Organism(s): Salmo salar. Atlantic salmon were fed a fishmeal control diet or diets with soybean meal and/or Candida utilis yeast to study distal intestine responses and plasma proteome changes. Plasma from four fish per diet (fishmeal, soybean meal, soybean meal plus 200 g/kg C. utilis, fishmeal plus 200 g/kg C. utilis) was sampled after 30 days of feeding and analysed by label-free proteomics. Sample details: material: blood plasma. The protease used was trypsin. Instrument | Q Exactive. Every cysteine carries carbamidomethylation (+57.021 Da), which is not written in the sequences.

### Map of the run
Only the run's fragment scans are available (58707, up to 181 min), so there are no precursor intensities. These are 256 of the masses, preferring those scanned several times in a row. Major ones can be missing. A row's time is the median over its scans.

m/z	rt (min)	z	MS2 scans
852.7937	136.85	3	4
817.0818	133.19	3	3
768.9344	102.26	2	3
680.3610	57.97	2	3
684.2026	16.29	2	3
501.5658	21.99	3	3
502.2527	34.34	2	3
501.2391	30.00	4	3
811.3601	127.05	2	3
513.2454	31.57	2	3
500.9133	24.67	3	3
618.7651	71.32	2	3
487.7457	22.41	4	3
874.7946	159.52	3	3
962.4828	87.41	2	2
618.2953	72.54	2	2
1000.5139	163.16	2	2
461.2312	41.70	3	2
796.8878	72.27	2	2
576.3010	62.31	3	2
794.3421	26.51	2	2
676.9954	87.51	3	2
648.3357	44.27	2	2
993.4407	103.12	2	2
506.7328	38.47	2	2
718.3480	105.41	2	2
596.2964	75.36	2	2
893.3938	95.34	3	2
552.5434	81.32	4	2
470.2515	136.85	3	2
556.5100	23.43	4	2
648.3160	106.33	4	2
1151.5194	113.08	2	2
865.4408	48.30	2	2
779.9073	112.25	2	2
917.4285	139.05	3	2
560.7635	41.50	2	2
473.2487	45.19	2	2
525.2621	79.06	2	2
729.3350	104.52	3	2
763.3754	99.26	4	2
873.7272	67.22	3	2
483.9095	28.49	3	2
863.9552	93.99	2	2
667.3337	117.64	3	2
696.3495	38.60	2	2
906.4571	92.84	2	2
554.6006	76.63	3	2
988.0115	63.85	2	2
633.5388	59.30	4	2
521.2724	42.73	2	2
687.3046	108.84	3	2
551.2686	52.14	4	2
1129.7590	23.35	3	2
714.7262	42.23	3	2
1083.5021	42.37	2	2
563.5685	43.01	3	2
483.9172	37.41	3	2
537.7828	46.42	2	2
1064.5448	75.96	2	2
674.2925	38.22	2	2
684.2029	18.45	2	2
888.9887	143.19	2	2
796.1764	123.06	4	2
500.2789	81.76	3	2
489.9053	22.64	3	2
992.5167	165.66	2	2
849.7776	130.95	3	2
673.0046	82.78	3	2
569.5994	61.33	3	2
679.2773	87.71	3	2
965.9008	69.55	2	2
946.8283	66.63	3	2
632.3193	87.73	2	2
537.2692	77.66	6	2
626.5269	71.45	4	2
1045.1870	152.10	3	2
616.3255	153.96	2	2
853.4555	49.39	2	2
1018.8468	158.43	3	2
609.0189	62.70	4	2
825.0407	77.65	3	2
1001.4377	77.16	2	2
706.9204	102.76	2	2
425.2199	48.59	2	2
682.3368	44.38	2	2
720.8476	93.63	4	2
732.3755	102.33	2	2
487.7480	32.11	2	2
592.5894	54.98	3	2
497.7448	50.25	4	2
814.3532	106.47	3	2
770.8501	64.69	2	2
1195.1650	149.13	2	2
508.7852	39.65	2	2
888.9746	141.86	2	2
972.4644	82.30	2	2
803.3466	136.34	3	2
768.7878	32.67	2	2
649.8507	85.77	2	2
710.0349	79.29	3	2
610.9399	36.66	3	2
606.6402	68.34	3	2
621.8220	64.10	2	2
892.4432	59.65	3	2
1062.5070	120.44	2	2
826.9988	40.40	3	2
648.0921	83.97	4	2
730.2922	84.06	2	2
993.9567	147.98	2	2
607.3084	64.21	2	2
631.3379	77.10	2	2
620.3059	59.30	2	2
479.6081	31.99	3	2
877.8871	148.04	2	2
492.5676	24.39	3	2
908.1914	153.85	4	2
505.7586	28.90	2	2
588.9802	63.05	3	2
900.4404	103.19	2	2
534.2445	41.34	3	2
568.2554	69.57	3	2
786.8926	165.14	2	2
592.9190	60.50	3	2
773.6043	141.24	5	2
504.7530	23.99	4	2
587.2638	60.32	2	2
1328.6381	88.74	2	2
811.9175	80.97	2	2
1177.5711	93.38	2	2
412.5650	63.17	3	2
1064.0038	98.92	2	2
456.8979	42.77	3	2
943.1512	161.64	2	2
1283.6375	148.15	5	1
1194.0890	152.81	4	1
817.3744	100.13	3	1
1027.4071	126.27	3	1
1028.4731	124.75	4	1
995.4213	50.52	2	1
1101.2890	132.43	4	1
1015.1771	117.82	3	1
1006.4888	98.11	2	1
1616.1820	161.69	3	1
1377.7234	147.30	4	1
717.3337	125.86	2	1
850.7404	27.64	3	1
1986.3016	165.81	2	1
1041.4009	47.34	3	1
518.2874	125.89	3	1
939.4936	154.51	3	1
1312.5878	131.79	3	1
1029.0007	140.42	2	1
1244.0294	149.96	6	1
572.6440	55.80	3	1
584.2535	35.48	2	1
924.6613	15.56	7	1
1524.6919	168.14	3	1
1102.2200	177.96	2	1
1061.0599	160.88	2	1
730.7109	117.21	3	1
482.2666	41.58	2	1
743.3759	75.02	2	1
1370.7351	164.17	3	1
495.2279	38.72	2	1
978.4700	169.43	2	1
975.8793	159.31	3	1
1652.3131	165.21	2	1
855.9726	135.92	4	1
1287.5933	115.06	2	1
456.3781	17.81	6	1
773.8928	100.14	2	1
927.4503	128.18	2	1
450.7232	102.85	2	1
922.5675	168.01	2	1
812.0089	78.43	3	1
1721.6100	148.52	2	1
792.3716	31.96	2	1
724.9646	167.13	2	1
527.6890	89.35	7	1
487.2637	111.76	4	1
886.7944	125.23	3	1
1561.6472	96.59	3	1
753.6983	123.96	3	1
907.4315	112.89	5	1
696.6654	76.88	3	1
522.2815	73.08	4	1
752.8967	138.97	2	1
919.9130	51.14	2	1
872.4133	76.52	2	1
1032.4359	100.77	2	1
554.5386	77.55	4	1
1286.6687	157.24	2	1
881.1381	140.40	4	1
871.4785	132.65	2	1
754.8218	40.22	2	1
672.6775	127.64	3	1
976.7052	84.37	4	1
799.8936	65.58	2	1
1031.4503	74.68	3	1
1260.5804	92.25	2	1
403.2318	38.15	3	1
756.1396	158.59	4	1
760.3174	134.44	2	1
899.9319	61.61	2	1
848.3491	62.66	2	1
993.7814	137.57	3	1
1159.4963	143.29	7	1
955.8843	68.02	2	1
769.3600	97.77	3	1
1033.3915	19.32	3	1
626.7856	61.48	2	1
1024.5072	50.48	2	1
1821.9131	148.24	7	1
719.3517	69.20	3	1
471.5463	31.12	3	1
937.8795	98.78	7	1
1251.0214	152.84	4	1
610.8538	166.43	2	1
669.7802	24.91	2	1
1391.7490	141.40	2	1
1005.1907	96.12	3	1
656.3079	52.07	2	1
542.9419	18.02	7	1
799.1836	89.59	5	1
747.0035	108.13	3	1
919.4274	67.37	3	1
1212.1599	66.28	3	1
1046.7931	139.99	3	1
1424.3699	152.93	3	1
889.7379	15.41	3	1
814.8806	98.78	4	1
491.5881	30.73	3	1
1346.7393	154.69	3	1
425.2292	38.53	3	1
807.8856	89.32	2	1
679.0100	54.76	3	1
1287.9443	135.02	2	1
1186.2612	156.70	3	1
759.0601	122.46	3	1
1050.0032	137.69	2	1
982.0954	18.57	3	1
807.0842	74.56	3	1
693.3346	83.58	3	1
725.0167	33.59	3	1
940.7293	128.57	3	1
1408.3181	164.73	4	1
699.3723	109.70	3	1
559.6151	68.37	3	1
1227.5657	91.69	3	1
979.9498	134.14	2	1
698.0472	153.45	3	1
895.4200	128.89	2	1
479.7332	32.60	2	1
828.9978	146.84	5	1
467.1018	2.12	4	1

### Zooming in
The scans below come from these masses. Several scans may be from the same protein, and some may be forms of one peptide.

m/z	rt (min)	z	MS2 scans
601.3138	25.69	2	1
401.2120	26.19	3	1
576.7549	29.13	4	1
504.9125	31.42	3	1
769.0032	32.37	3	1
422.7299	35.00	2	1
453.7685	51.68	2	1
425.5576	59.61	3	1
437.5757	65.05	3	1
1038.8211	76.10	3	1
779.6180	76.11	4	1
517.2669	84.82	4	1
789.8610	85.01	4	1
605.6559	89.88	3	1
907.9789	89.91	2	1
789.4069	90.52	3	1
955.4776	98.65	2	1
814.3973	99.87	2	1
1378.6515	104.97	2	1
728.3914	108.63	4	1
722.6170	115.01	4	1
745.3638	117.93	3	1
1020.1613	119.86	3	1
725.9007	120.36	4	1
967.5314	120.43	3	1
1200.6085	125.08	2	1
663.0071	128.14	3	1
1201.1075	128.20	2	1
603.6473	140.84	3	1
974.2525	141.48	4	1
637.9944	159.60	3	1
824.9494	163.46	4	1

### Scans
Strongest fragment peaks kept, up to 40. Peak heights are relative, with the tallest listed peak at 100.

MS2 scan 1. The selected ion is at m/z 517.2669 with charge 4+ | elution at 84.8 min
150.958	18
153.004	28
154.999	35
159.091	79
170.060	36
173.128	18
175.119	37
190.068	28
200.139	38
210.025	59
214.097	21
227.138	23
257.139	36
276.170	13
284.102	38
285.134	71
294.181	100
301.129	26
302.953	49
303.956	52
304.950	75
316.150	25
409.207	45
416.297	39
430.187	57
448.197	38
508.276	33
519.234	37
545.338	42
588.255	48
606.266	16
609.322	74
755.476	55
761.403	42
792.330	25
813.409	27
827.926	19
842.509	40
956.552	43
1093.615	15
Explained peaks: 159.09 is imm(W); 175.12 is y1; 200.14 is y3-NH3++; 284.10 is b2-NH3; 301.13 is b2; 416.30 is y3; 545.34 is y4; 755.48 is y6; 761.40 is y13++; 842.51 is y7; 956.55 is y8; 1093.62 is y9
Proposed peptides:
1. WNIMGLEEHNSPLELKR, near certain
From: Complement C5 isoform X1 (c5, A0A1S3PRG9)

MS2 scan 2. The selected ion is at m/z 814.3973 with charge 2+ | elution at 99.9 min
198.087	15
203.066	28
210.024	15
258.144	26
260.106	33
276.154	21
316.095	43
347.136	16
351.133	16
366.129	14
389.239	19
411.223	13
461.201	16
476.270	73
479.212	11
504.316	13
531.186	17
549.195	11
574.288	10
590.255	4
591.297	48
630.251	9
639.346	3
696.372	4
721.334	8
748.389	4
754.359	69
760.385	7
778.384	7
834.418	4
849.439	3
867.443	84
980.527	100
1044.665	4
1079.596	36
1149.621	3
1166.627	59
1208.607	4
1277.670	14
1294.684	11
Explained peaks: 203.07 is b2; 258.14 is y2-H2O; 260.11 is MQ internal; 276.15 is y2; 316.10 is b3-H2O; 347.14 is SMQ internal; 366.13 is YDS internal; 389.24 is y3; 476.27 is y4; 479.21 is LYDS internal; 531.19 is b5-H2O; 549.20 is b5; 591.30 is y5; 630.25 is b6-H2O; 754.36 is y6; 849.44 is y7-H2O; 867.44 is y7; 980.53 is y8; 1079.60 is y9; 1166.63 is y10; 1277.67 is y11-NH3; 1294.68 is y11
Proposed peptides:
1. DSMQSVILYDSLEK, near certain
From: Complement C5 isoform X1 (c5, A0A1S3PRG9)

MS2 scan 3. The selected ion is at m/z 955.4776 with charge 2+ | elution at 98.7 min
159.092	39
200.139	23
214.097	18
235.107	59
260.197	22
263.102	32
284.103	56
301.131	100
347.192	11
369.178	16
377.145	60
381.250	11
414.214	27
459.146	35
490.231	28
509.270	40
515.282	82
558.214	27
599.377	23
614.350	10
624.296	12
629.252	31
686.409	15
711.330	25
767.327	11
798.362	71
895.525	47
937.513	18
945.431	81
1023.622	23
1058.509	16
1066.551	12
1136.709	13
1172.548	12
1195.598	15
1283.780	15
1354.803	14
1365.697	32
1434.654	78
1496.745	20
Against scan 1, this peptide measures about 156.10 Da lighter. The peaks in common include that scan's b2. Shifted by that mass: scan 1's y3 to 260.20 (y2 here), y6 to 599.38 (y5 here), y7 to 686.41 (y6 here), y9 to 937.51 (y8 here).
Explained peaks: 159.09 is imm(W); 260.20 is y2; 284.10 is b2-NH3; 301.13 is b2; 414.21 is b3; 599.38 is y5; 686.41 is y6; 937.51 is y8; 1066.55 is y9; 1195.60 is y10; 1365.70 is y12; 1496.75 is y13
Proposed peptides:
1. WNIMGLEEHNSPLELK, near certain
From: Complement C5 isoform X1 (c5, A0A1S3PRG9)

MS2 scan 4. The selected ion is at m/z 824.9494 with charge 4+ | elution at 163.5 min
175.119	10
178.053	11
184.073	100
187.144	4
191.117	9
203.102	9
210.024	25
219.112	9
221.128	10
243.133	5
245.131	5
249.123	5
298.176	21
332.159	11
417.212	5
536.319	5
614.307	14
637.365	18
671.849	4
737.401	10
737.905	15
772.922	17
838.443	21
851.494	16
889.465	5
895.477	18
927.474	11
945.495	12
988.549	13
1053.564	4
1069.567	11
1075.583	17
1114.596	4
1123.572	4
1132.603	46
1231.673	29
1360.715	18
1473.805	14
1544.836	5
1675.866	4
Explained peaks: 175.12 is y1; 203.10 is b2; 221.13 is TF-CO internal; 243.13 is LE internal; 245.13 is LM internal; 249.12 is TF internal; 298.18 is b3-H2O; 417.21 is TLMA internal; 536.32 is y4; 637.37 is y5; 671.85 is y12-H2O++; 737.40 is y13++; 737.91 is y13++ isotope; 772.92 is y14++; 838.44 is y15++; 851.49 is y7; 927.47 is b10-H2O; 945.50 is b10; 988.55 is y8; 1069.57 is y19++; 1075.58 is y9; 1114.60 is y10-H2O; 1132.60 is y10; 1231.67 is y11; 1360.72 is y12; 1473.81 is y13; 1544.84 is y14; 1675.87 is y15
Proposed peptides:
1. TTLLESGSVGLVTFTLMALEVGSHTLTFTLR picked at isotope +2, near certain
From: Complement C5 isoform X1 (c5, A0A1S3PRG9)

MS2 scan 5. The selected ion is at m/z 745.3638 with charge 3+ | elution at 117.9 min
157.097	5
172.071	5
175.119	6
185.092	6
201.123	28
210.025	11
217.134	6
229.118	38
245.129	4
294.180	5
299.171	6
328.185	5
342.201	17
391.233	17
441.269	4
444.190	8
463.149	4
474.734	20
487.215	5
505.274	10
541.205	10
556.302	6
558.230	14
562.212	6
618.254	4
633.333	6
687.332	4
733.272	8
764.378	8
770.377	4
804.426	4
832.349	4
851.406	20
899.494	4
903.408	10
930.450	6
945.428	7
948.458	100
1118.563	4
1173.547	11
Explained peaks: 157.10 is PS-CO internal; 172.07 is NG internal; 185.09 is PS internal; 201.12 is a2; 217.13 is PF-CO internal; 229.12 is b2; 245.13 is PF internal; 294.18 is y2; 328.19 is IVD internal; 342.20 is b3; 391.23 is y3; 441.27 is b4; 444.19 is PSMQ internal; 463.15 is DMTD internal; 474.73 is y8++; 505.27 is y4; 558.23 is PSMQN internal; 633.33 is y5; 687.33 is b6; 764.38 is y6; 770.38 is b7-H2O; 851.41 is y7; 903.41 is b8; 930.45 is y8-H2O; 948.46 is y8; 1118.56 is y10; 1173.55 is b11
Proposed peptides:
1. VEIVDMTDVNGIPSMQNPFK, near certain
From: Complement C5 isoform X1 (c5, A0A1S3PRG9)

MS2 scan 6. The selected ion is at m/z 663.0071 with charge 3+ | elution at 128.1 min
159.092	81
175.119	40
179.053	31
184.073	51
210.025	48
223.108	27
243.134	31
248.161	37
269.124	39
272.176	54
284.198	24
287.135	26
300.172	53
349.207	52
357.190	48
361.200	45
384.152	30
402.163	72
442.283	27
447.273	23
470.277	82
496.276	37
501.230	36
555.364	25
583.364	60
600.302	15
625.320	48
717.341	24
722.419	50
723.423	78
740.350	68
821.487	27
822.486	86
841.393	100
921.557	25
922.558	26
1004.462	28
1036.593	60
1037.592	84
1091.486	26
Explained peaks: 159.09 is imm(W); 248.16 is y2; 284.20 is b3; 349.21 is y3; 357.19 is GIW internal; 442.28 is a4; 470.28 is b4; 496.28 is y4; 555.36 is a5; 583.36 is b5; 625.32 is y5; 740.35 is y6; 841.39 is y7; 1004.46 is y8; 1091.49 is y9
Proposed peptides:
1. LGIWIIEASYTDEFTTK, near certain
From: Complement C5 isoform X1 (c5, A0A1S3PRG9)

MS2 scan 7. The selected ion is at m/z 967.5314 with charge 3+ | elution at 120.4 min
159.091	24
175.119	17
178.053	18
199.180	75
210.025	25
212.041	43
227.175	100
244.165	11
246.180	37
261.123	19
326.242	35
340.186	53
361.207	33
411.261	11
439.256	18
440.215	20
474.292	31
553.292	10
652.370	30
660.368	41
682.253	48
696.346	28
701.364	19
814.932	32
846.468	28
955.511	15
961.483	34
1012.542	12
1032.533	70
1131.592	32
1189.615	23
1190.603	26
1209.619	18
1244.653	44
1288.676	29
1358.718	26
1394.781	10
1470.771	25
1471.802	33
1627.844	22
Explained peaks: 159.09 is imm(W); 199.18 is a2; 227.18 is b2; 246.18 is y2; 326.24 is b3; 340.19 is PEL internal; 361.21 is y3; 439.26 is PELV internal; 440.22 is YYI internal; 474.29 is y4; 652.37 is b5; 660.37 is y5; 846.47 is y7; 961.48 is y8; 1032.53 is y9; 1131.59 is y10; 1470.77 is y13
Proposed peptides:
1. LLVYYILHGEKTPELVADSVWIDVK, near certain
From: Complement C5 isoform X1 (c5, A0A1S3PRG9)

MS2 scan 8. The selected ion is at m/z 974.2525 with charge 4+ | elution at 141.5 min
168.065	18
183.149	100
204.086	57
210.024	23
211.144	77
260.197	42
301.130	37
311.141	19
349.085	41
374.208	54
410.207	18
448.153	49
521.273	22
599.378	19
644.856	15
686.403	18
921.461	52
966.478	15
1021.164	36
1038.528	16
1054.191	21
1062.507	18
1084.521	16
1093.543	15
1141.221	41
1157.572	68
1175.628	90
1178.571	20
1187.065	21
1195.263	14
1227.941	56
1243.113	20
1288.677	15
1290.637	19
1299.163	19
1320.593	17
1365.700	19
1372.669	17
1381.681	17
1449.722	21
Explained peaks: 260.20 is y2; 599.38 is y5; 686.40 is y6; 966.48 is y24+++; 1178.57 is y10-NH3; 1290.64 is y22-NH3++; 1299.16 is y22++; 1365.70 is y12
Proposed peptides:
1. VLPIYFVYHYLETTSRWNIMGLEEHNSPLELK picked at isotope +2, toss-up
2. VLPIYFVYHYLETTSRWN[+0.9840]IMGLEEHNSPLELK picked at isotope +1, long shot
Deamidation and a 13C precursor both add about 1 Da.
From: Complement C5 isoform X1 (c5, A0A1S3PRG9), if the peptide is right

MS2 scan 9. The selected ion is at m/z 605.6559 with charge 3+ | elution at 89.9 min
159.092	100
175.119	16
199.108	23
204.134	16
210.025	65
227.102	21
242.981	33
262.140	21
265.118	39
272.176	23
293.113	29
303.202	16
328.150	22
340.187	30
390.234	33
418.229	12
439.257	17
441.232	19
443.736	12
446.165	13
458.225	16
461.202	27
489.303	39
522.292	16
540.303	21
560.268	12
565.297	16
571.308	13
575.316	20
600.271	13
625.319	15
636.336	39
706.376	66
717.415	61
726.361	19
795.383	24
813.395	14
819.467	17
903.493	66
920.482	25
Explained peaks: 159.09 is imm(W); 199.11 is b2; 227.10 is PE internal; 262.14 is y2; 328.15 is b3; 340.19 is PEL internal; 390.23 is y3; 439.26 is PELV internal; 441.23 is b4; 443.74 is y7-NH3++; 458.23 is DVKD internal; 489.30 is y4; 522.29 is b5-H2O; 540.30 is b5; 625.32 is PELVAD internal; 717.42 is y6; 726.36 is b7; 795.38 is b8-H2O; 813.40 is b8; 903.49 is y7
Proposed peptides:
1. TPELVADSVWIDVKDK, near certain
From: Complement C5 isoform X1 (c5, A0A1S3PRG9)

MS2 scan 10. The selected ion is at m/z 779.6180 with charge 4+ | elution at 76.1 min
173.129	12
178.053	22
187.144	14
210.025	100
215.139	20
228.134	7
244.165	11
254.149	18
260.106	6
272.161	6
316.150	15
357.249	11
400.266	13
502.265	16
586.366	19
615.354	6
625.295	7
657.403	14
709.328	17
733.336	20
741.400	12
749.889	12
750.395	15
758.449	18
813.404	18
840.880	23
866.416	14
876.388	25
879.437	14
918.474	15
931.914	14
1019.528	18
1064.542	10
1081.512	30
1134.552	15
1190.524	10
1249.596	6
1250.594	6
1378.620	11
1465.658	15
Explained peaks: 187.14 is a2; 215.14 is b2; 244.17 is y2; 254.15 is b3-H2O; 272.16 is b3; 400.27 is y3; 586.37 is y5; 615.35 is b6-H2O; 625.30 is y11++; 657.40 is y6; 733.34 is y13++; 758.45 is y7; 840.88 is y15++; 876.39 is y16++; 918.47 is y8; 931.91 is y17-NH3++; 1019.53 is y9; 1134.55 is y10; 1249.60 is y11; 1250.59 is y11 isotope; 1378.62 is y12; 1465.66 is y13
Proposed peptides:
1. LTGLTFMTNANAQASQSEDDTCTASVRPK picked at isotope +1, very likely
From: Complement C5 isoform X1 (c5, A0A1S3PRG9)

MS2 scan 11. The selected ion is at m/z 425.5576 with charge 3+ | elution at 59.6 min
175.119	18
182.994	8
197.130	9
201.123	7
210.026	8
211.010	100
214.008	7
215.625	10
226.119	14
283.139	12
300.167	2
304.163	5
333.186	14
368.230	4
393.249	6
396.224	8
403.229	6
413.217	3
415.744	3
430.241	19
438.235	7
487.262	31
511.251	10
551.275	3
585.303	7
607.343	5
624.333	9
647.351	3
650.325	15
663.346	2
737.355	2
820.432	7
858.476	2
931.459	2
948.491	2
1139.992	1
Explained peaks: 175.12 is y1; 201.12 is a2; 215.63 is y4++; 226.12 is GPA internal; 283.14 is PQG internal; 333.19 is y3; 396.22 is PQGL internal; 413.22 is y4-NH3; 430.24 is y4; 487.26 is y5; 511.25 is b5; 624.33 is b6; 650.33 is y6; 820.43 is y8; 931.46 is y9-NH3; 948.49 is y9
Proposed peptides:
1. LDPQGLYGPASR picked at isotope +1, near certain
From: Complement C5 isoform X1 (c5, A0A1S3PRG9)

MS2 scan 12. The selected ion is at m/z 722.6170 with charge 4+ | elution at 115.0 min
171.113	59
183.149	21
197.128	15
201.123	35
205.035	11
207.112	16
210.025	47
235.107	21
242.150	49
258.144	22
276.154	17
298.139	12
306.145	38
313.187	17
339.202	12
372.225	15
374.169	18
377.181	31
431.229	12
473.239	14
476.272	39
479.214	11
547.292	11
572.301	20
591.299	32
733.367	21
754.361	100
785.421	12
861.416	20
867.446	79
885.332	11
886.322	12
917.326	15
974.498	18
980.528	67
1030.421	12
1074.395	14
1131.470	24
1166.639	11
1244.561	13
Against scan 2, this peptide measures about 1259.66 Da heavier. The peaks in common include that scan's y2, y4, y5, y6, y7, y8 and y10.
Explained peaks: 171.11 is b2; 201.12 is SL internal; 207.11 is AY-CO internal; 235.11 is AY internal; 242.15 is b3; 258.14 is y2-H2O; 276.15 is y2; 306.15 is AAY internal; 313.19 is b4; 377.18 is AAYA internal; 476.27 is y4; 479.21 is LYDS internal; 547.29 is b6; 591.30 is y5; 754.36 is y6; 861.42 is b16++; 867.45 is y7; 980.53 is y8; 1166.64 is y10
Proposed peptides:
1. AVAAYALTLDDRDSMQSVILYDSLEK, very likely
From: Complement C5 isoform X1 (c5, A0A1S3PRG9)

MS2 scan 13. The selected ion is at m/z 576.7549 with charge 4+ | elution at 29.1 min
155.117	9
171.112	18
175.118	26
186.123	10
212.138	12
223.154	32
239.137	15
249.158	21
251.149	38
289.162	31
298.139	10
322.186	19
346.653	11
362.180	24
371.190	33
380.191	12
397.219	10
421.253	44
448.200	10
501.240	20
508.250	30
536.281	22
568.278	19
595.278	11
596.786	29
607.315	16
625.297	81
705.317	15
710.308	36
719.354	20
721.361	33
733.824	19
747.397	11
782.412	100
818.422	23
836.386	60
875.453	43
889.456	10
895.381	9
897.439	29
Explained peaks: 175.12 is y1; 186.12 is GK internal; 223.15 is a2; 251.15 is b2; 322.19 is y2; 346.65 is b6-H2O++; 362.18 is b3-H2O; 371.19 is IEQ internal; 380.19 is b3; 421.25 is y3; 448.20 is b8++; 508.25 is b4; 536.28 is y4; 568.28 is y11++; 595.28 is b5; 596.79 is y12++; 607.32 is y5; 625.30 is y13++; 705.32 is y14++; 710.31 is b6; 721.36 is y6; 733.82 is y15++; 836.39 is y7; 895.38 is b8
Proposed peptides:
1. HIEQSDQGCGGGGGKDNADVFR, near certain
From: Complement C5 isoform X1 (c5, A0A1S3PRG9)

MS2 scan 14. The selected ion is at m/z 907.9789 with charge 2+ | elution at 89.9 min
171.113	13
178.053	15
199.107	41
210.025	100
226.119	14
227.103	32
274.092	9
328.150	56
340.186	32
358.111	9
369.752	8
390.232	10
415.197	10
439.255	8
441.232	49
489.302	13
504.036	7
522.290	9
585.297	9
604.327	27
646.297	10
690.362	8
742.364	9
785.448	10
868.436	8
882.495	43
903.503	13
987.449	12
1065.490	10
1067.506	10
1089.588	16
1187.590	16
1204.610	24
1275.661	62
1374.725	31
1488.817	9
The same neutral mass as scan 9, at another charge and at about the same time. The peaks in common include scan 9's b2, b3, b4, y3, y4 and y7.
Explained peaks: 171.11 is a2; 199.11 is b2; 227.10 is PE internal; 328.15 is b3; 340.19 is PEL internal; 390.23 is y3; 415.20 is WID internal; 439.26 is PELV internal; 441.23 is b4; 489.30 is y4; 522.29 is b5-H2O; 604.33 is y5; 903.50 is y7; 1089.59 is y9; 1187.59 is y10-NH3; 1204.61 is y10; 1275.66 is y11; 1374.73 is y12
Proposed peptides:
1. TPELVADSVWIDVKDK, near certain
From: Complement C5 isoform X1 (c5, A0A1S3PRG9)

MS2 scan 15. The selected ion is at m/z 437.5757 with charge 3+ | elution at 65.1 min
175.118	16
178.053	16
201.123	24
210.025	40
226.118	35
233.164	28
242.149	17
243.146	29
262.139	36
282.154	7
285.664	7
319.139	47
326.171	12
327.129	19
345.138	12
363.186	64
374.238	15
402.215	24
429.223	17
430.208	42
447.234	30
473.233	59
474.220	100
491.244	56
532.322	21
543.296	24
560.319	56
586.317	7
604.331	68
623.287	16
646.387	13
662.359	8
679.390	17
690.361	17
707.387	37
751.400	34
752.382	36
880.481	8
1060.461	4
Explained peaks: 226.12 is b2-NH3; 242.15 is IQ internal; 243.15 is b2; 262.14 is y2; 282.15 is b3-H2O; 319.14 is NGF internal; 327.13 is QTD-H2O internal; 345.14 is QTD internal; 363.19 is y3; 429.22 is b4-H2O; 430.21 is b4-NH3; 447.23 is b4; 473.23 is y4-H2O; 474.22 is y4-NH3; 491.24 is y4; 532.32 is a5; 543.30 is b5-NH3; 560.32 is b5; 586.32 is y5-H2O; 604.33 is y5; 679.39 is a6; 690.36 is b6-NH3; 707.39 is b6; 751.40 is y6
Proposed peptides:
1. KNGFLFIQTDK, near certain
From: Complement C5 isoform X1 (c5, A0A1S3PRG9)

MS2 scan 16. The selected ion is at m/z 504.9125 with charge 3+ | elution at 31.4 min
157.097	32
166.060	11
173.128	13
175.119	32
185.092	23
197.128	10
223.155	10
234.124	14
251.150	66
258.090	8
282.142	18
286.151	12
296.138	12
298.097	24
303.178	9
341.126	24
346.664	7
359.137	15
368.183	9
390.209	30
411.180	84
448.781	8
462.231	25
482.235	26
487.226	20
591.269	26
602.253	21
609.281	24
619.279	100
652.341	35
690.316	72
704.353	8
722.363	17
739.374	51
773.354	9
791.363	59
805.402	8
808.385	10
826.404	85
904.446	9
Explained peaks: 175.12 is y1; 223.16 is a2; 251.15 is b2; 258.09 is CP internal; 286.15 is y2-NH3; 296.14 is b5-H2O++; 298.10 is HC internal; 303.18 is y2; 341.13 is CPT-H2O internal; 359.14 is CPT internal; 390.21 is y3; 411.18 is b3; 487.23 is y4-NH3; 591.27 is b5-H2O; 602.25 is y5-NH3; 609.28 is b5; 619.28 is y5; 690.32 is y6; 704.35 is b6-H2O; 722.36 is b6; 773.35 is y7-H2O; 791.36 is y7; 805.40 is b7-H2O; 904.45 is y8
Proposed peptides:
1. LHCPTLTADNSQR, near certain
From: Complement C5 isoform X1 (c5, A0A1S3PRG9)
Looks chimeric with: SPSSGLSGYR (2+, m/z 505.75): 185.09 is b2; 482.24 is y4; 652.34 is y6; 739.37 is y7; 826.40 is y8

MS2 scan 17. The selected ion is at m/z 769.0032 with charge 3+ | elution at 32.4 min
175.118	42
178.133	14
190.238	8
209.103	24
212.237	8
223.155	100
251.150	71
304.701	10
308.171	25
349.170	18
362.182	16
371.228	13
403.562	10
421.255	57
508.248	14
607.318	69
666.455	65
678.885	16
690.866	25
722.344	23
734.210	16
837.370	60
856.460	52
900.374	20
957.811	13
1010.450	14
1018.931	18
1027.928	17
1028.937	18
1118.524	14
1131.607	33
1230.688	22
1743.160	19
Against scan 13, this peptide measures about 1.00 Da heavier. Shared peaks include that scan's b2, b4, y1, y3 and y5. Shifted by that mass: that scan's y6 to 722.34, y7 to 837.37.
Explained peaks: 175.12 is y1; 223.16 is a2; 251.15 is b2; 362.18 is b3-H2O; 421.26 is y3; 508.25 is b4; 607.32 is y5; 722.34 is y6; 837.37 is y7; 1027.93 is y20++; 1118.52 is y11-H2O
Proposed peptides:
1. HIEQSDQGCGGGGGKDN[+0.9840]ADVFR, very likely
From: Complement C5 isoform X1 (c5, A0A1S3PRG9)

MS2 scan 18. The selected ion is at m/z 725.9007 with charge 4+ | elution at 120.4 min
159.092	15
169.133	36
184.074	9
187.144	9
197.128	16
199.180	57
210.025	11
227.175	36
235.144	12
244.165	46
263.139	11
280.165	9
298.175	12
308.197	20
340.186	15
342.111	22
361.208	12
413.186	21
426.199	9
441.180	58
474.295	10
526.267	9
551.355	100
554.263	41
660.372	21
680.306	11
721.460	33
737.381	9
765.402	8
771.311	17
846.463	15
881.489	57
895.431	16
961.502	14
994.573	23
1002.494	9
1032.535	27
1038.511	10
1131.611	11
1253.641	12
The same neutral mass as scan 7, at another charge and at about the same time. Shared peaks include that scan's b2, y3, y4, y5, y7, y8, y9 and y10.
Explained peaks: 159.09 is imm(W); 199.18 is a2; 227.18 is b2; 340.19 is PEL internal; 361.21 is y3; 426.20 is VYY internal; 474.30 is y4; 660.37 is y5; 846.46 is y7; 961.50 is y8; 1032.54 is y9; 1131.61 is y10
Proposed peptides:
1. LLVYYILHGEKTPELVADSVWIDVK, very likely
From: Complement C5 isoform X1 (c5, A0A1S3PRG9)

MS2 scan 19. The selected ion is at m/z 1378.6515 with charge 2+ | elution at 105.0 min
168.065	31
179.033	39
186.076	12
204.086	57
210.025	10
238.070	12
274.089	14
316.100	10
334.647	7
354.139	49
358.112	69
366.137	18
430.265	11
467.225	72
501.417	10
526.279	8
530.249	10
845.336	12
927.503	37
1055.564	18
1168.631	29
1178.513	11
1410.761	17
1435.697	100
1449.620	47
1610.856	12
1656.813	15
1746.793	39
Explained peaks: 530.25 is b5-H2O; 927.50 is y9; 1055.56 is y10; 1168.63 is y11; 1410.76 is y13; 1610.86 is y15
Proposed peptides:
1. AVFTECCDYSLELLQTSSGHVLAR, toss-up
From: Complement C5 isoform X1 (c5, A0A1S3PRG9), if the peptide is right

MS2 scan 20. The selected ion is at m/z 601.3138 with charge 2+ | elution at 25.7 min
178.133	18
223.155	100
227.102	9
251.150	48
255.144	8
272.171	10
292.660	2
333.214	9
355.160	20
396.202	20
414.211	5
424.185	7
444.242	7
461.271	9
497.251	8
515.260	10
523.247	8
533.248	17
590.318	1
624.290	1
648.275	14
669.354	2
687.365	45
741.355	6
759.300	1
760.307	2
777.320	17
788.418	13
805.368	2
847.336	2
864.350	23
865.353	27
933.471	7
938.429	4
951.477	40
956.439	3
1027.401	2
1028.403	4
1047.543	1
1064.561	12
Explained peaks: 223.16 is a2; 227.10 is PE internal; 251.15 is b2; 333.21 is y3; 355.16 is PEQ internal; 396.20 is b3-H2O; 414.21 is b3; 444.24 is y4-NH3; 461.27 is y4; 497.25 is b4-H2O; 515.26 is b4; 590.32 is y5; 669.35 is y6-H2O; 687.37 is y6; 741.36 is b6; 788.42 is y7; 933.47 is y8-H2O; 938.43 is b8-H2O; 951.48 is y8; 956.44 is b8; 1047.54 is y9-NH3; 1064.56 is y9
Proposed peptides:
1. HIYTPEQSVK, near certain
From: Complement C5 isoform X1 (c5, A0A1S3PRG9)
Looks chimeric with: GDYSEDCTPR (2+, m/z 600.24): 272.17 is y2; 533.25 is y4; 648.28 is y5; 777.32 is y6; 864.35 is y7

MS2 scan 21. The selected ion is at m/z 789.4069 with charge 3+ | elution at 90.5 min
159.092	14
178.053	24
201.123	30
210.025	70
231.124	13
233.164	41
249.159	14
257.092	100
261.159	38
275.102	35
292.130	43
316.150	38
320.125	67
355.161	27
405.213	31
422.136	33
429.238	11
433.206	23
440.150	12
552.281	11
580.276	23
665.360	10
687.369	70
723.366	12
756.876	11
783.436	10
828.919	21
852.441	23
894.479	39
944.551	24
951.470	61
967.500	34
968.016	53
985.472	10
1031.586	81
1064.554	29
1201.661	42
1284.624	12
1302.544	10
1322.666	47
Compared with scan 20, the neutral mass is about 1164.59 Da heavier. Shared peaks include that scan's y6, y8 and y9.
Explained peaks: 292.13 is a3; 320.13 is b3; 355.16 is PEQ internal; 405.21 is a4; 433.21 is b4; 552.28 is a5; 580.28 is b5; 665.36 is y11++; 687.37 is y6; 828.92 is y14-NH3++; 951.47 is y8; 967.50 is y16++; 1064.55 is y9; 1284.62 is b11-H2O
Proposed peptides:
1. N[+0.9840]GFLFIQTDKHIYTPEQSVK, very likely
From: Complement C5 isoform X1 (c5, A0A1S3PRG9)

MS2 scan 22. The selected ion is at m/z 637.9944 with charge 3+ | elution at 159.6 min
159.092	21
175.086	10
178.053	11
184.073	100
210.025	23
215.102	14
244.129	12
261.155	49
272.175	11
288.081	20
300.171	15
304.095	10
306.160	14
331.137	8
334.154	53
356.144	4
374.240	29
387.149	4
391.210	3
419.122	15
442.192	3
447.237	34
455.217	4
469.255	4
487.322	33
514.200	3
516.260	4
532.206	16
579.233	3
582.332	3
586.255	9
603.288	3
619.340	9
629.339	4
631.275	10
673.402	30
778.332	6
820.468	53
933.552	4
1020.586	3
Explained peaks: 159.09 is imm(W); 215.10 is b2; 244.13 is a3; 261.16 is y2; 272.18 is WL-CO internal; 288.08 is DGD internal; 300.17 is WL internal; 304.10 is GDM internal; 306.16 is FW-CO internal; 334.15 is FW internal; 374.24 is y3; 387.15 is b4; 419.12 is DGDM internal; 447.24 is IFW internal; 487.32 is y4; 631.28 is b6; 673.40 is y5; 820.47 is y6; 933.55 is y7; 1020.59 is y8
Proposed peptides:
1. VDGDMLFNSIFWLINK, near certain
From: Complement C5 isoform X1 (c5, A0A1S3PRG9)

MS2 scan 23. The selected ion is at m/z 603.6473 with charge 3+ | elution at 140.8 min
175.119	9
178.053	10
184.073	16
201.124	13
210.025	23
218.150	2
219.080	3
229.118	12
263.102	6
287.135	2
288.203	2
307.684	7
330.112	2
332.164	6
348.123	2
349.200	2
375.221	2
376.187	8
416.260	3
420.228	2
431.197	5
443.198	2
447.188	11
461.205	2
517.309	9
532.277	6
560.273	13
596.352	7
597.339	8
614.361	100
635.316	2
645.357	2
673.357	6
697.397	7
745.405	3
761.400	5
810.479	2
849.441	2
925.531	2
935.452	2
Explained peaks: 175.12 is y1; 201.12 is a2; 219.08 is M[+15.9949]A internal; 229.12 is b2; 263.10 is FD internal; 288.20 is y2; 307.68 is y5++; 330.11 is EM[+15.9949]A-H2O internal; 332.16 is M[+15.9949]AI internal; 348.12 is EM[+15.9949]A internal; 376.19 is LFD internal; 416.26 is y3; 447.19 is b4; 461.21 is EM[+15.9949]AI internal; 517.31 is y4; 532.28 is a5; 560.27 is b5; 596.35 is y5-H2O; 597.34 is y5-NH3; 614.36 is y5; 673.36 is b6; 697.40 is y6-CH4SO; 761.40 is y6; 810.48 is y7-CH4SO; 935.45 is b8
Proposed peptides:
1. VEM[+15.9949]AILFDLM[+15.9949]PTQIR, near certain
From: Complement C5 isoform X1 (c5, A0A1S3PRG9)

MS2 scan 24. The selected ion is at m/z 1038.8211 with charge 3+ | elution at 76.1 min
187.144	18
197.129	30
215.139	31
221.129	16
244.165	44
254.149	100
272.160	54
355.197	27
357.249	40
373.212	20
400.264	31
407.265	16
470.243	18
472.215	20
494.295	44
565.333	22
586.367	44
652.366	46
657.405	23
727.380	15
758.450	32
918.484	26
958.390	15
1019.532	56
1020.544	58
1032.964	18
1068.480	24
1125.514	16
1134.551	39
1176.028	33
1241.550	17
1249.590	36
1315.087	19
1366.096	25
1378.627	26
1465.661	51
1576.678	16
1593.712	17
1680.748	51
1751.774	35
Explained peaks: 187.14 is a2; 197.13 is b2-H2O; 215.14 is b2; 244.17 is y2; 254.15 is b3-H2O; 272.16 is b3; 400.26 is y3; 586.37 is y5; 657.41 is y6; 758.45 is y7; 918.48 is y8; 1019.53 is y9; 1020.54 is y9 isotope; 1032.96 is y19++; 1068.48 is y20++; 1125.51 is y21++; 1134.55 is y10; 1176.03 is y22++; 1241.55 is y23++; 1249.59 is y11; 1315.09 is y24++; 1378.63 is y12; 1465.66 is y13; 1576.68 is y14-NH3; 1593.71 is y14; 1680.75 is y15; 1751.77 is y16
Proposed peptides:
1. LTGLTFMTNANAQASQSEDDTCTASVRPK, near certain
From: Complement C5 isoform X1 (c5, A0A1S3PRG9)

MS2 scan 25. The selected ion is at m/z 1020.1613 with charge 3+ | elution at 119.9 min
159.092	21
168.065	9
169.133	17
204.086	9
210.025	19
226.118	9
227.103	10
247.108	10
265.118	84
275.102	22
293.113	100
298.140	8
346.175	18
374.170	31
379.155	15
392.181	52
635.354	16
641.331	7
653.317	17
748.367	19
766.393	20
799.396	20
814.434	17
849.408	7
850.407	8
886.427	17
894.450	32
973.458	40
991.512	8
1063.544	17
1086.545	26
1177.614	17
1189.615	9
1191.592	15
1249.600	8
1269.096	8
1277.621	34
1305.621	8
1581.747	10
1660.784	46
Explained peaks: 226.12 is QP internal; 227.10 is PE internal; 265.12 is a2; 275.10 is b2-H2O; 293.11 is b2; 298.14 is PEA internal; 374.17 is b3-H2O; 392.18 is b3; 635.35 is PSLSIH internal; 641.33 is y5; 799.40 is y7; 886.43 is y8; 973.46 is y9; 1086.55 is y10; 1249.60 is y11; 1269.10 is y23-NH3++; 1277.62 is y23++; 1660.78 is y15
Proposed peptides:
1. EYVLPSLSIHMQPEANYISSGTFEAFK, very likely
From: Complement C5 isoform X1 (c5, A0A1S3PRG9)

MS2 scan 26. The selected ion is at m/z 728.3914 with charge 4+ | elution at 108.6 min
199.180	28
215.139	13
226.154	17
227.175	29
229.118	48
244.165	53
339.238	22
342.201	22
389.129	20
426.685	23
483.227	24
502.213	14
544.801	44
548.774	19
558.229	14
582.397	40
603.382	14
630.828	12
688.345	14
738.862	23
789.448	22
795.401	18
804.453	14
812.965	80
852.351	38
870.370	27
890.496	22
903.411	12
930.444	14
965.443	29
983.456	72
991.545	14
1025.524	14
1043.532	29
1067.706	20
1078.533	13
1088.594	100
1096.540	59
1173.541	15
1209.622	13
Against scan 5, this peptide measures about 676.47 Da heavier. Shared peaks include scan 5's b2, b3, b8 and b11. Moved by the same mass, divided by the ion's charge: that scan's y8++ to 812.97 (y14++ here).
Explained peaks: 226.15 is y2-H2O; 229.12 is b2; 244.17 is y2; 339.24 is KIP internal; 342.20 is b3; 558.23 is PSMQN internal; 582.40 is y5; 804.45 is y14-NH3++; 812.97 is y14++; 903.41 is b8; 1173.54 is b11
Proposed peptides:
1. VEIVDMTDVNGIPSMQNPFKIPLKPK, very likely
From: Complement C5 isoform X1 (c5, A0A1S3PRG9)

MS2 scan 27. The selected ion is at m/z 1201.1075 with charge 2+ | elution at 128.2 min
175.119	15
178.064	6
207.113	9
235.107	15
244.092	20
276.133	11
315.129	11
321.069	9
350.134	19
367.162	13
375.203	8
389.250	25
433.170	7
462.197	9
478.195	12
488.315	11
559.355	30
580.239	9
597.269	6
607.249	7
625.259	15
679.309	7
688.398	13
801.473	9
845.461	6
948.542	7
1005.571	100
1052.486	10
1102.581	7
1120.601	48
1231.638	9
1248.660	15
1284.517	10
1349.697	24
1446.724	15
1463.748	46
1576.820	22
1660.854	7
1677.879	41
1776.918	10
Explained peaks: 175.12 is y1; 207.11 is a2; 235.11 is b2; 244.09 is DQ internal; 276.13 is QF internal; 315.13 is ADQ internal; 350.13 is b3; 375.20 is QFV internal; 389.25 is y3; 462.20 is ADQF internal; 478.20 is b4; 488.32 is y4; 559.36 is y5; 597.27 is a5; 607.25 is b5-H2O; 625.26 is b5; 688.40 is y6; 801.47 is y7; 948.54 is y8; 1005.57 is y9; 1052.49 is b9; 1102.58 is y10-H2O; 1120.60 is y10; 1231.64 is y11-NH3; 1248.66 is y11; 1349.70 is y12; 1446.72 is y13-NH3; 1463.75 is y13; 1576.82 is y14; 1660.85 is y15-NH3; 1677.88 is y15; 1776.92 is y16
Proposed peptides:
1. YADQFVTLNTQN[+0.9840]GFLEAVTLR, near certain
From: Complement C5 isoform X1 (c5, A0A1S3PRG9)

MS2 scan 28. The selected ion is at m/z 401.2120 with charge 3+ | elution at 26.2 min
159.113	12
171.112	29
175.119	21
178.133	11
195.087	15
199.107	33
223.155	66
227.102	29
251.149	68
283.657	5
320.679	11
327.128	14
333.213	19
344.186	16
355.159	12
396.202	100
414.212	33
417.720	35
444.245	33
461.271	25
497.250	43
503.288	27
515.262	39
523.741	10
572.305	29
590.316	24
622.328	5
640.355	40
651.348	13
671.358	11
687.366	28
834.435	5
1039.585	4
The same neutral mass as scan 20, in a different charge state. The peaks in common include that scan's b2, b3, b4, y3, y4, y5 and y6.
Explained peaks: 171.11 is TP-CO internal; 199.11 is TP internal; 223.16 is a2; 227.10 is PE internal; 251.15 is b2; 333.21 is y3; 344.19 is y6++; 355.16 is PEQ internal; 396.20 is b3-H2O; 414.21 is b3; 444.25 is y4-NH3; 461.27 is y4; 497.25 is b4-H2O; 515.26 is b4; 572.31 is y5-H2O; 590.32 is y5; 687.37 is y6
Proposed peptides:
1. HIYTPEQSVK, near certain
From: Complement C5 isoform X1 (c5, A0A1S3PRG9)

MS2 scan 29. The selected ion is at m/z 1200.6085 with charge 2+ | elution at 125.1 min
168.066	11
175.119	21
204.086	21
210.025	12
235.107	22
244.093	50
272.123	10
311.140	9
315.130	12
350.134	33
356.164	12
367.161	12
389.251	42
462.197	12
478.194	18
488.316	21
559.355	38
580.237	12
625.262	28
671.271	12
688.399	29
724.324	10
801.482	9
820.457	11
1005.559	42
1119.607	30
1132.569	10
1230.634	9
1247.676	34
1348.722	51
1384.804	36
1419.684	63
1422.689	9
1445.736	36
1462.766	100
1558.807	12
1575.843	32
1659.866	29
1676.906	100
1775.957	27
Relative to scan 27, this peptide measures about 1.00 Da lighter. Recurring here: that scan's b5, y1, y3, y4, y5, y6, y7 and y9. Shifted by that mass: scan 27's y10 to 1119.61, y11 to 1247.68, y12 to 1348.72, y13 to 1462.77, y14 to 1575.84.
Explained peaks: 175.12 is y1; 235.11 is b2; 244.09 is DQ internal; 315.13 is ADQ internal; 350.13 is b3; 389.25 is y3; 462.20 is ADQF internal; 478.19 is b4; 488.32 is y4; 559.36 is y5; 625.26 is b5; 688.40 is y6; 724.32 is b6; 801.48 is y7; 1005.56 is y9; 1119.61 is y10; 1230.63 is y11-NH3; 1247.68 is y11; 1348.72 is y12; 1445.74 is y13-NH3; 1462.77 is y13; 1558.81 is y14-NH3; 1575.84 is y14; 1659.87 is y15-NH3; 1676.91 is y15; 1775.96 is y16
Proposed peptides:
1. YADQFVTLNTQNGFLEAVTLR, near certain
From: Complement C5 isoform X1 (c5, A0A1S3PRG9)

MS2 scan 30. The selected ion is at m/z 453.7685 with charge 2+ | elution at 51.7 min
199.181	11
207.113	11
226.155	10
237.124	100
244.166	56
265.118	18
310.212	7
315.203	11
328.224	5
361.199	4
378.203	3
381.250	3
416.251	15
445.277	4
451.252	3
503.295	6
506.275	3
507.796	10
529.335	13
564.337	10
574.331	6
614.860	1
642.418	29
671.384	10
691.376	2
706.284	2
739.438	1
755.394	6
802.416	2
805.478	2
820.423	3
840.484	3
Explained peaks: 226.16 is y2-H2O; 237.12 is a2; 244.17 is y2; 265.12 is b2; 310.21 is LIT-H2O internal; 315.20 is y3; 328.22 is LIT internal; 378.20 is b3; 416.25 is y4; 529.34 is y5; 642.42 is y6; 805.48 is y7
Proposed peptides:
1. TYLITAPK, near certain
From: Complement C5 isoform X1 (c5, A0A1S3PRG9)

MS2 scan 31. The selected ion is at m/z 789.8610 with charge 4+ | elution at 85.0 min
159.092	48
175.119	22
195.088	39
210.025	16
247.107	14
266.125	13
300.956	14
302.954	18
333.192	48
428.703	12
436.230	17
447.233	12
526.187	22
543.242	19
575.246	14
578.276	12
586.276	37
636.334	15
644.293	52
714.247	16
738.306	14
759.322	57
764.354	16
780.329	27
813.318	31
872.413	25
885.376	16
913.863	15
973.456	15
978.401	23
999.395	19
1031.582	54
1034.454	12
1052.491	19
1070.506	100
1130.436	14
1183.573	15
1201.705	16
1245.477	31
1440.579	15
Explained peaks: 159.09 is imm(W); 175.12 is y1; 266.13 is HQ internal; 436.23 is QGLH internal; 543.24 is y4; 575.25 is b5-NH3; 644.29 is y5; 738.31 is b6-NH3; 759.32 is y6; 872.41 is y7; 885.38 is b7-NH3; 913.86 is b14-NH3++; 973.46 is y8; 1034.45 is b16-NH3++; 1052.49 is y9-H2O; 1070.51 is y9; 1183.57 is y10
Proposed peptides:
1. QYGKDYFCCWQGLHQIPTLDTCAHR picked at isotope +2, very likely
From: Complement C5 isoform X1 (c5, A0A1S3PRG9)

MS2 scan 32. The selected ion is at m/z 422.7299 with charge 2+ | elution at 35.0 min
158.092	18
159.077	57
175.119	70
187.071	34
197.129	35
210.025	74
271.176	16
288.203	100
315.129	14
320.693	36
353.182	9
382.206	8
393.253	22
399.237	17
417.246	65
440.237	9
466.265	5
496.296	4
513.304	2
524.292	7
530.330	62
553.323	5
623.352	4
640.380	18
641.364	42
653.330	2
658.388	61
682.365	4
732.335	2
Explained peaks: 158.09 is y1-NH3; 159.08 is a2; 175.12 is y1; 187.07 is b2; 271.18 is y2-NH3; 288.20 is y2; 315.13 is b3; 320.69 is y5-H2O++; 399.24 is y3-H2O; 417.25 is y3; 513.30 is y4-NH3; 530.33 is y4; 640.38 is y5-H2O; 641.36 is y5-NH3; 658.39 is y5
Proposed peptides:
1. GEQIELR, near certain
From: Complement C5 isoform X1 (c5, A0A1S3PRG9)

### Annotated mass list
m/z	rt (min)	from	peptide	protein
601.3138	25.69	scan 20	HIYTPEQSVK	Complement C5 isoform X1 (A0A1S3PRG9)
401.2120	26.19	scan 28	HIYTPEQSVK	Complement C5 isoform X1 (A0A1S3PRG9)
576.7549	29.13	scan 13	HIEQSDQGCGGGGGKDNADVFR	Complement C5 isoform X1 (A0A1S3PRG9)
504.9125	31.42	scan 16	LHCPTLTADNSQR	Complement C5 isoform X1 (A0A1S3PRG9)
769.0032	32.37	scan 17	HIEQSDQGCGGGGGKDN[+0.9840]ADVFR	Complement C5 isoform X1 (A0A1S3PRG9)
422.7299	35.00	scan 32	GEQIELR	Complement C5 isoform X1 (A0A1S3PRG9)
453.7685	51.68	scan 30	TYLITAPK	Complement C5 isoform X1 (A0A1S3PRG9)
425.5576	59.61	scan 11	LDPQGLYGPASR picked at isotope +1	Complement C5 isoform X1 (A0A1S3PRG9)
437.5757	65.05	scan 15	KNGFLFIQTDK	Complement C5 isoform X1 (A0A1S3PRG9)
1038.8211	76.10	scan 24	LTGLTFMTNANAQASQSEDDTCTASVRPK	Complement C5 isoform X1 (A0A1S3PRG9)
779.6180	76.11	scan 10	LTGLTFMTNANAQASQSEDDTCTASVRPK picked at isotope +1	Complement C5 isoform X1 (A0A1S3PRG9)
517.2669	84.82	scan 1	WNIMGLEEHNSPLELKR	Complement C5 isoform X1 (A0A1S3PRG9)
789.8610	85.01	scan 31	QYGKDYFCCWQGLHQIPTLDTCAHR picked at isotope +2	Complement C5 isoform X1 (A0A1S3PRG9)
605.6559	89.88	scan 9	TPELVADSVWIDVKDK	Complement C5 isoform X1 (A0A1S3PRG9)
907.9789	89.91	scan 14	TPELVADSVWIDVKDK	Complement C5 isoform X1 (A0A1S3PRG9)
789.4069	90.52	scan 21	N[+0.9840]GFLFIQTDKHIYTPEQSVK	Complement C5 isoform X1 (A0A1S3PRG9)
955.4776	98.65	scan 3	WNIMGLEEHNSPLELK	Complement C5 isoform X1 (A0A1S3PRG9)
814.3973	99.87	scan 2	DSMQSVILYDSLEK	Complement C5 isoform X1 (A0A1S3PRG9)
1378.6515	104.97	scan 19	AVFTECCDYSLELLQTSSGHVLAR (uncertain)	Complement C5 isoform X1 (A0A1S3PRG9), if the peptide is right
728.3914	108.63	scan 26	VEIVDMTDVNGIPSMQNPFKIPLKPK	Complement C5 isoform X1 (A0A1S3PRG9)
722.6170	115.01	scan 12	AVAAYALTLDDRDSMQSVILYDSLEK	Complement C5 isoform X1 (A0A1S3PRG9)
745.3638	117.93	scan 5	VEIVDMTDVNGIPSMQNPFK	Complement C5 isoform X1 (A0A1S3PRG9)
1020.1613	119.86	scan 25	EYVLPSLSIHMQPEANYISSGTFEAFK	Complement C5 isoform X1 (A0A1S3PRG9)
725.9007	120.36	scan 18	LLVYYILHGEKTPELVADSVWIDVK	Complement C5 isoform X1 (A0A1S3PRG9)
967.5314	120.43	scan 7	LLVYYILHGEKTPELVADSVWIDVK	Complement C5 isoform X1 (A0A1S3PRG9)
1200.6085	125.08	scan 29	YADQFVTLNTQNGFLEAVTLR	Complement C5 isoform X1 (A0A1S3PRG9)
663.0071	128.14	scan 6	LGIWIIEASYTDEFTTK	Complement C5 isoform X1 (A0A1S3PRG9)
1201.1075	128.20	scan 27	YADQFVTLNTQN[+0.9840]GFLEAVTLR	Complement C5 isoform X1 (A0A1S3PRG9)
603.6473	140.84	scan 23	VEM[+15.9949]AILFDLM[+15.9949]PTQIR	Complement C5 isoform X1 (A0A1S3PRG9)
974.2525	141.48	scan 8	VLPIYFVYHYLETTSRWNIMGLEEHNSPLELK picked at isotope +2 (only a guess)	Complement C5 isoform X1 (A0A1S3PRG9), if the peptide is right
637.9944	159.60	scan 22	VDGDMLFNSIFWLINK	Complement C5 isoform X1 (A0A1S3PRG9)
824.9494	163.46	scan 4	TTLLESGSVGLVTFTLMALEVGSHTLTFTLR picked at isotope +2	Complement C5 isoform X1 (A0A1S3PRG9)

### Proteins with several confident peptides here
- Scans 1, 2, 3, 4, 5, 6, 7, 9, 10, 11, 12, 13, 14, 15, 16, 17, 18, 20, 21, 22, 23, 24, 25, 26, 27, 28, 29, 30, 31 and 32: 24 peptides of Complement C5 isoform X1 (c5, A0A1S3PRG9). These scans cover residues 22-29, 67-87, 121-141, 170-212, 221-247, 403-415, 544-570, 630-680, 694-718, 759-773, 848-854, 898-928, 959-970, 1046-1062, 1111-1126 and 1204-1229 of its 1692 residues. Scans 8 and 19 may belong here too.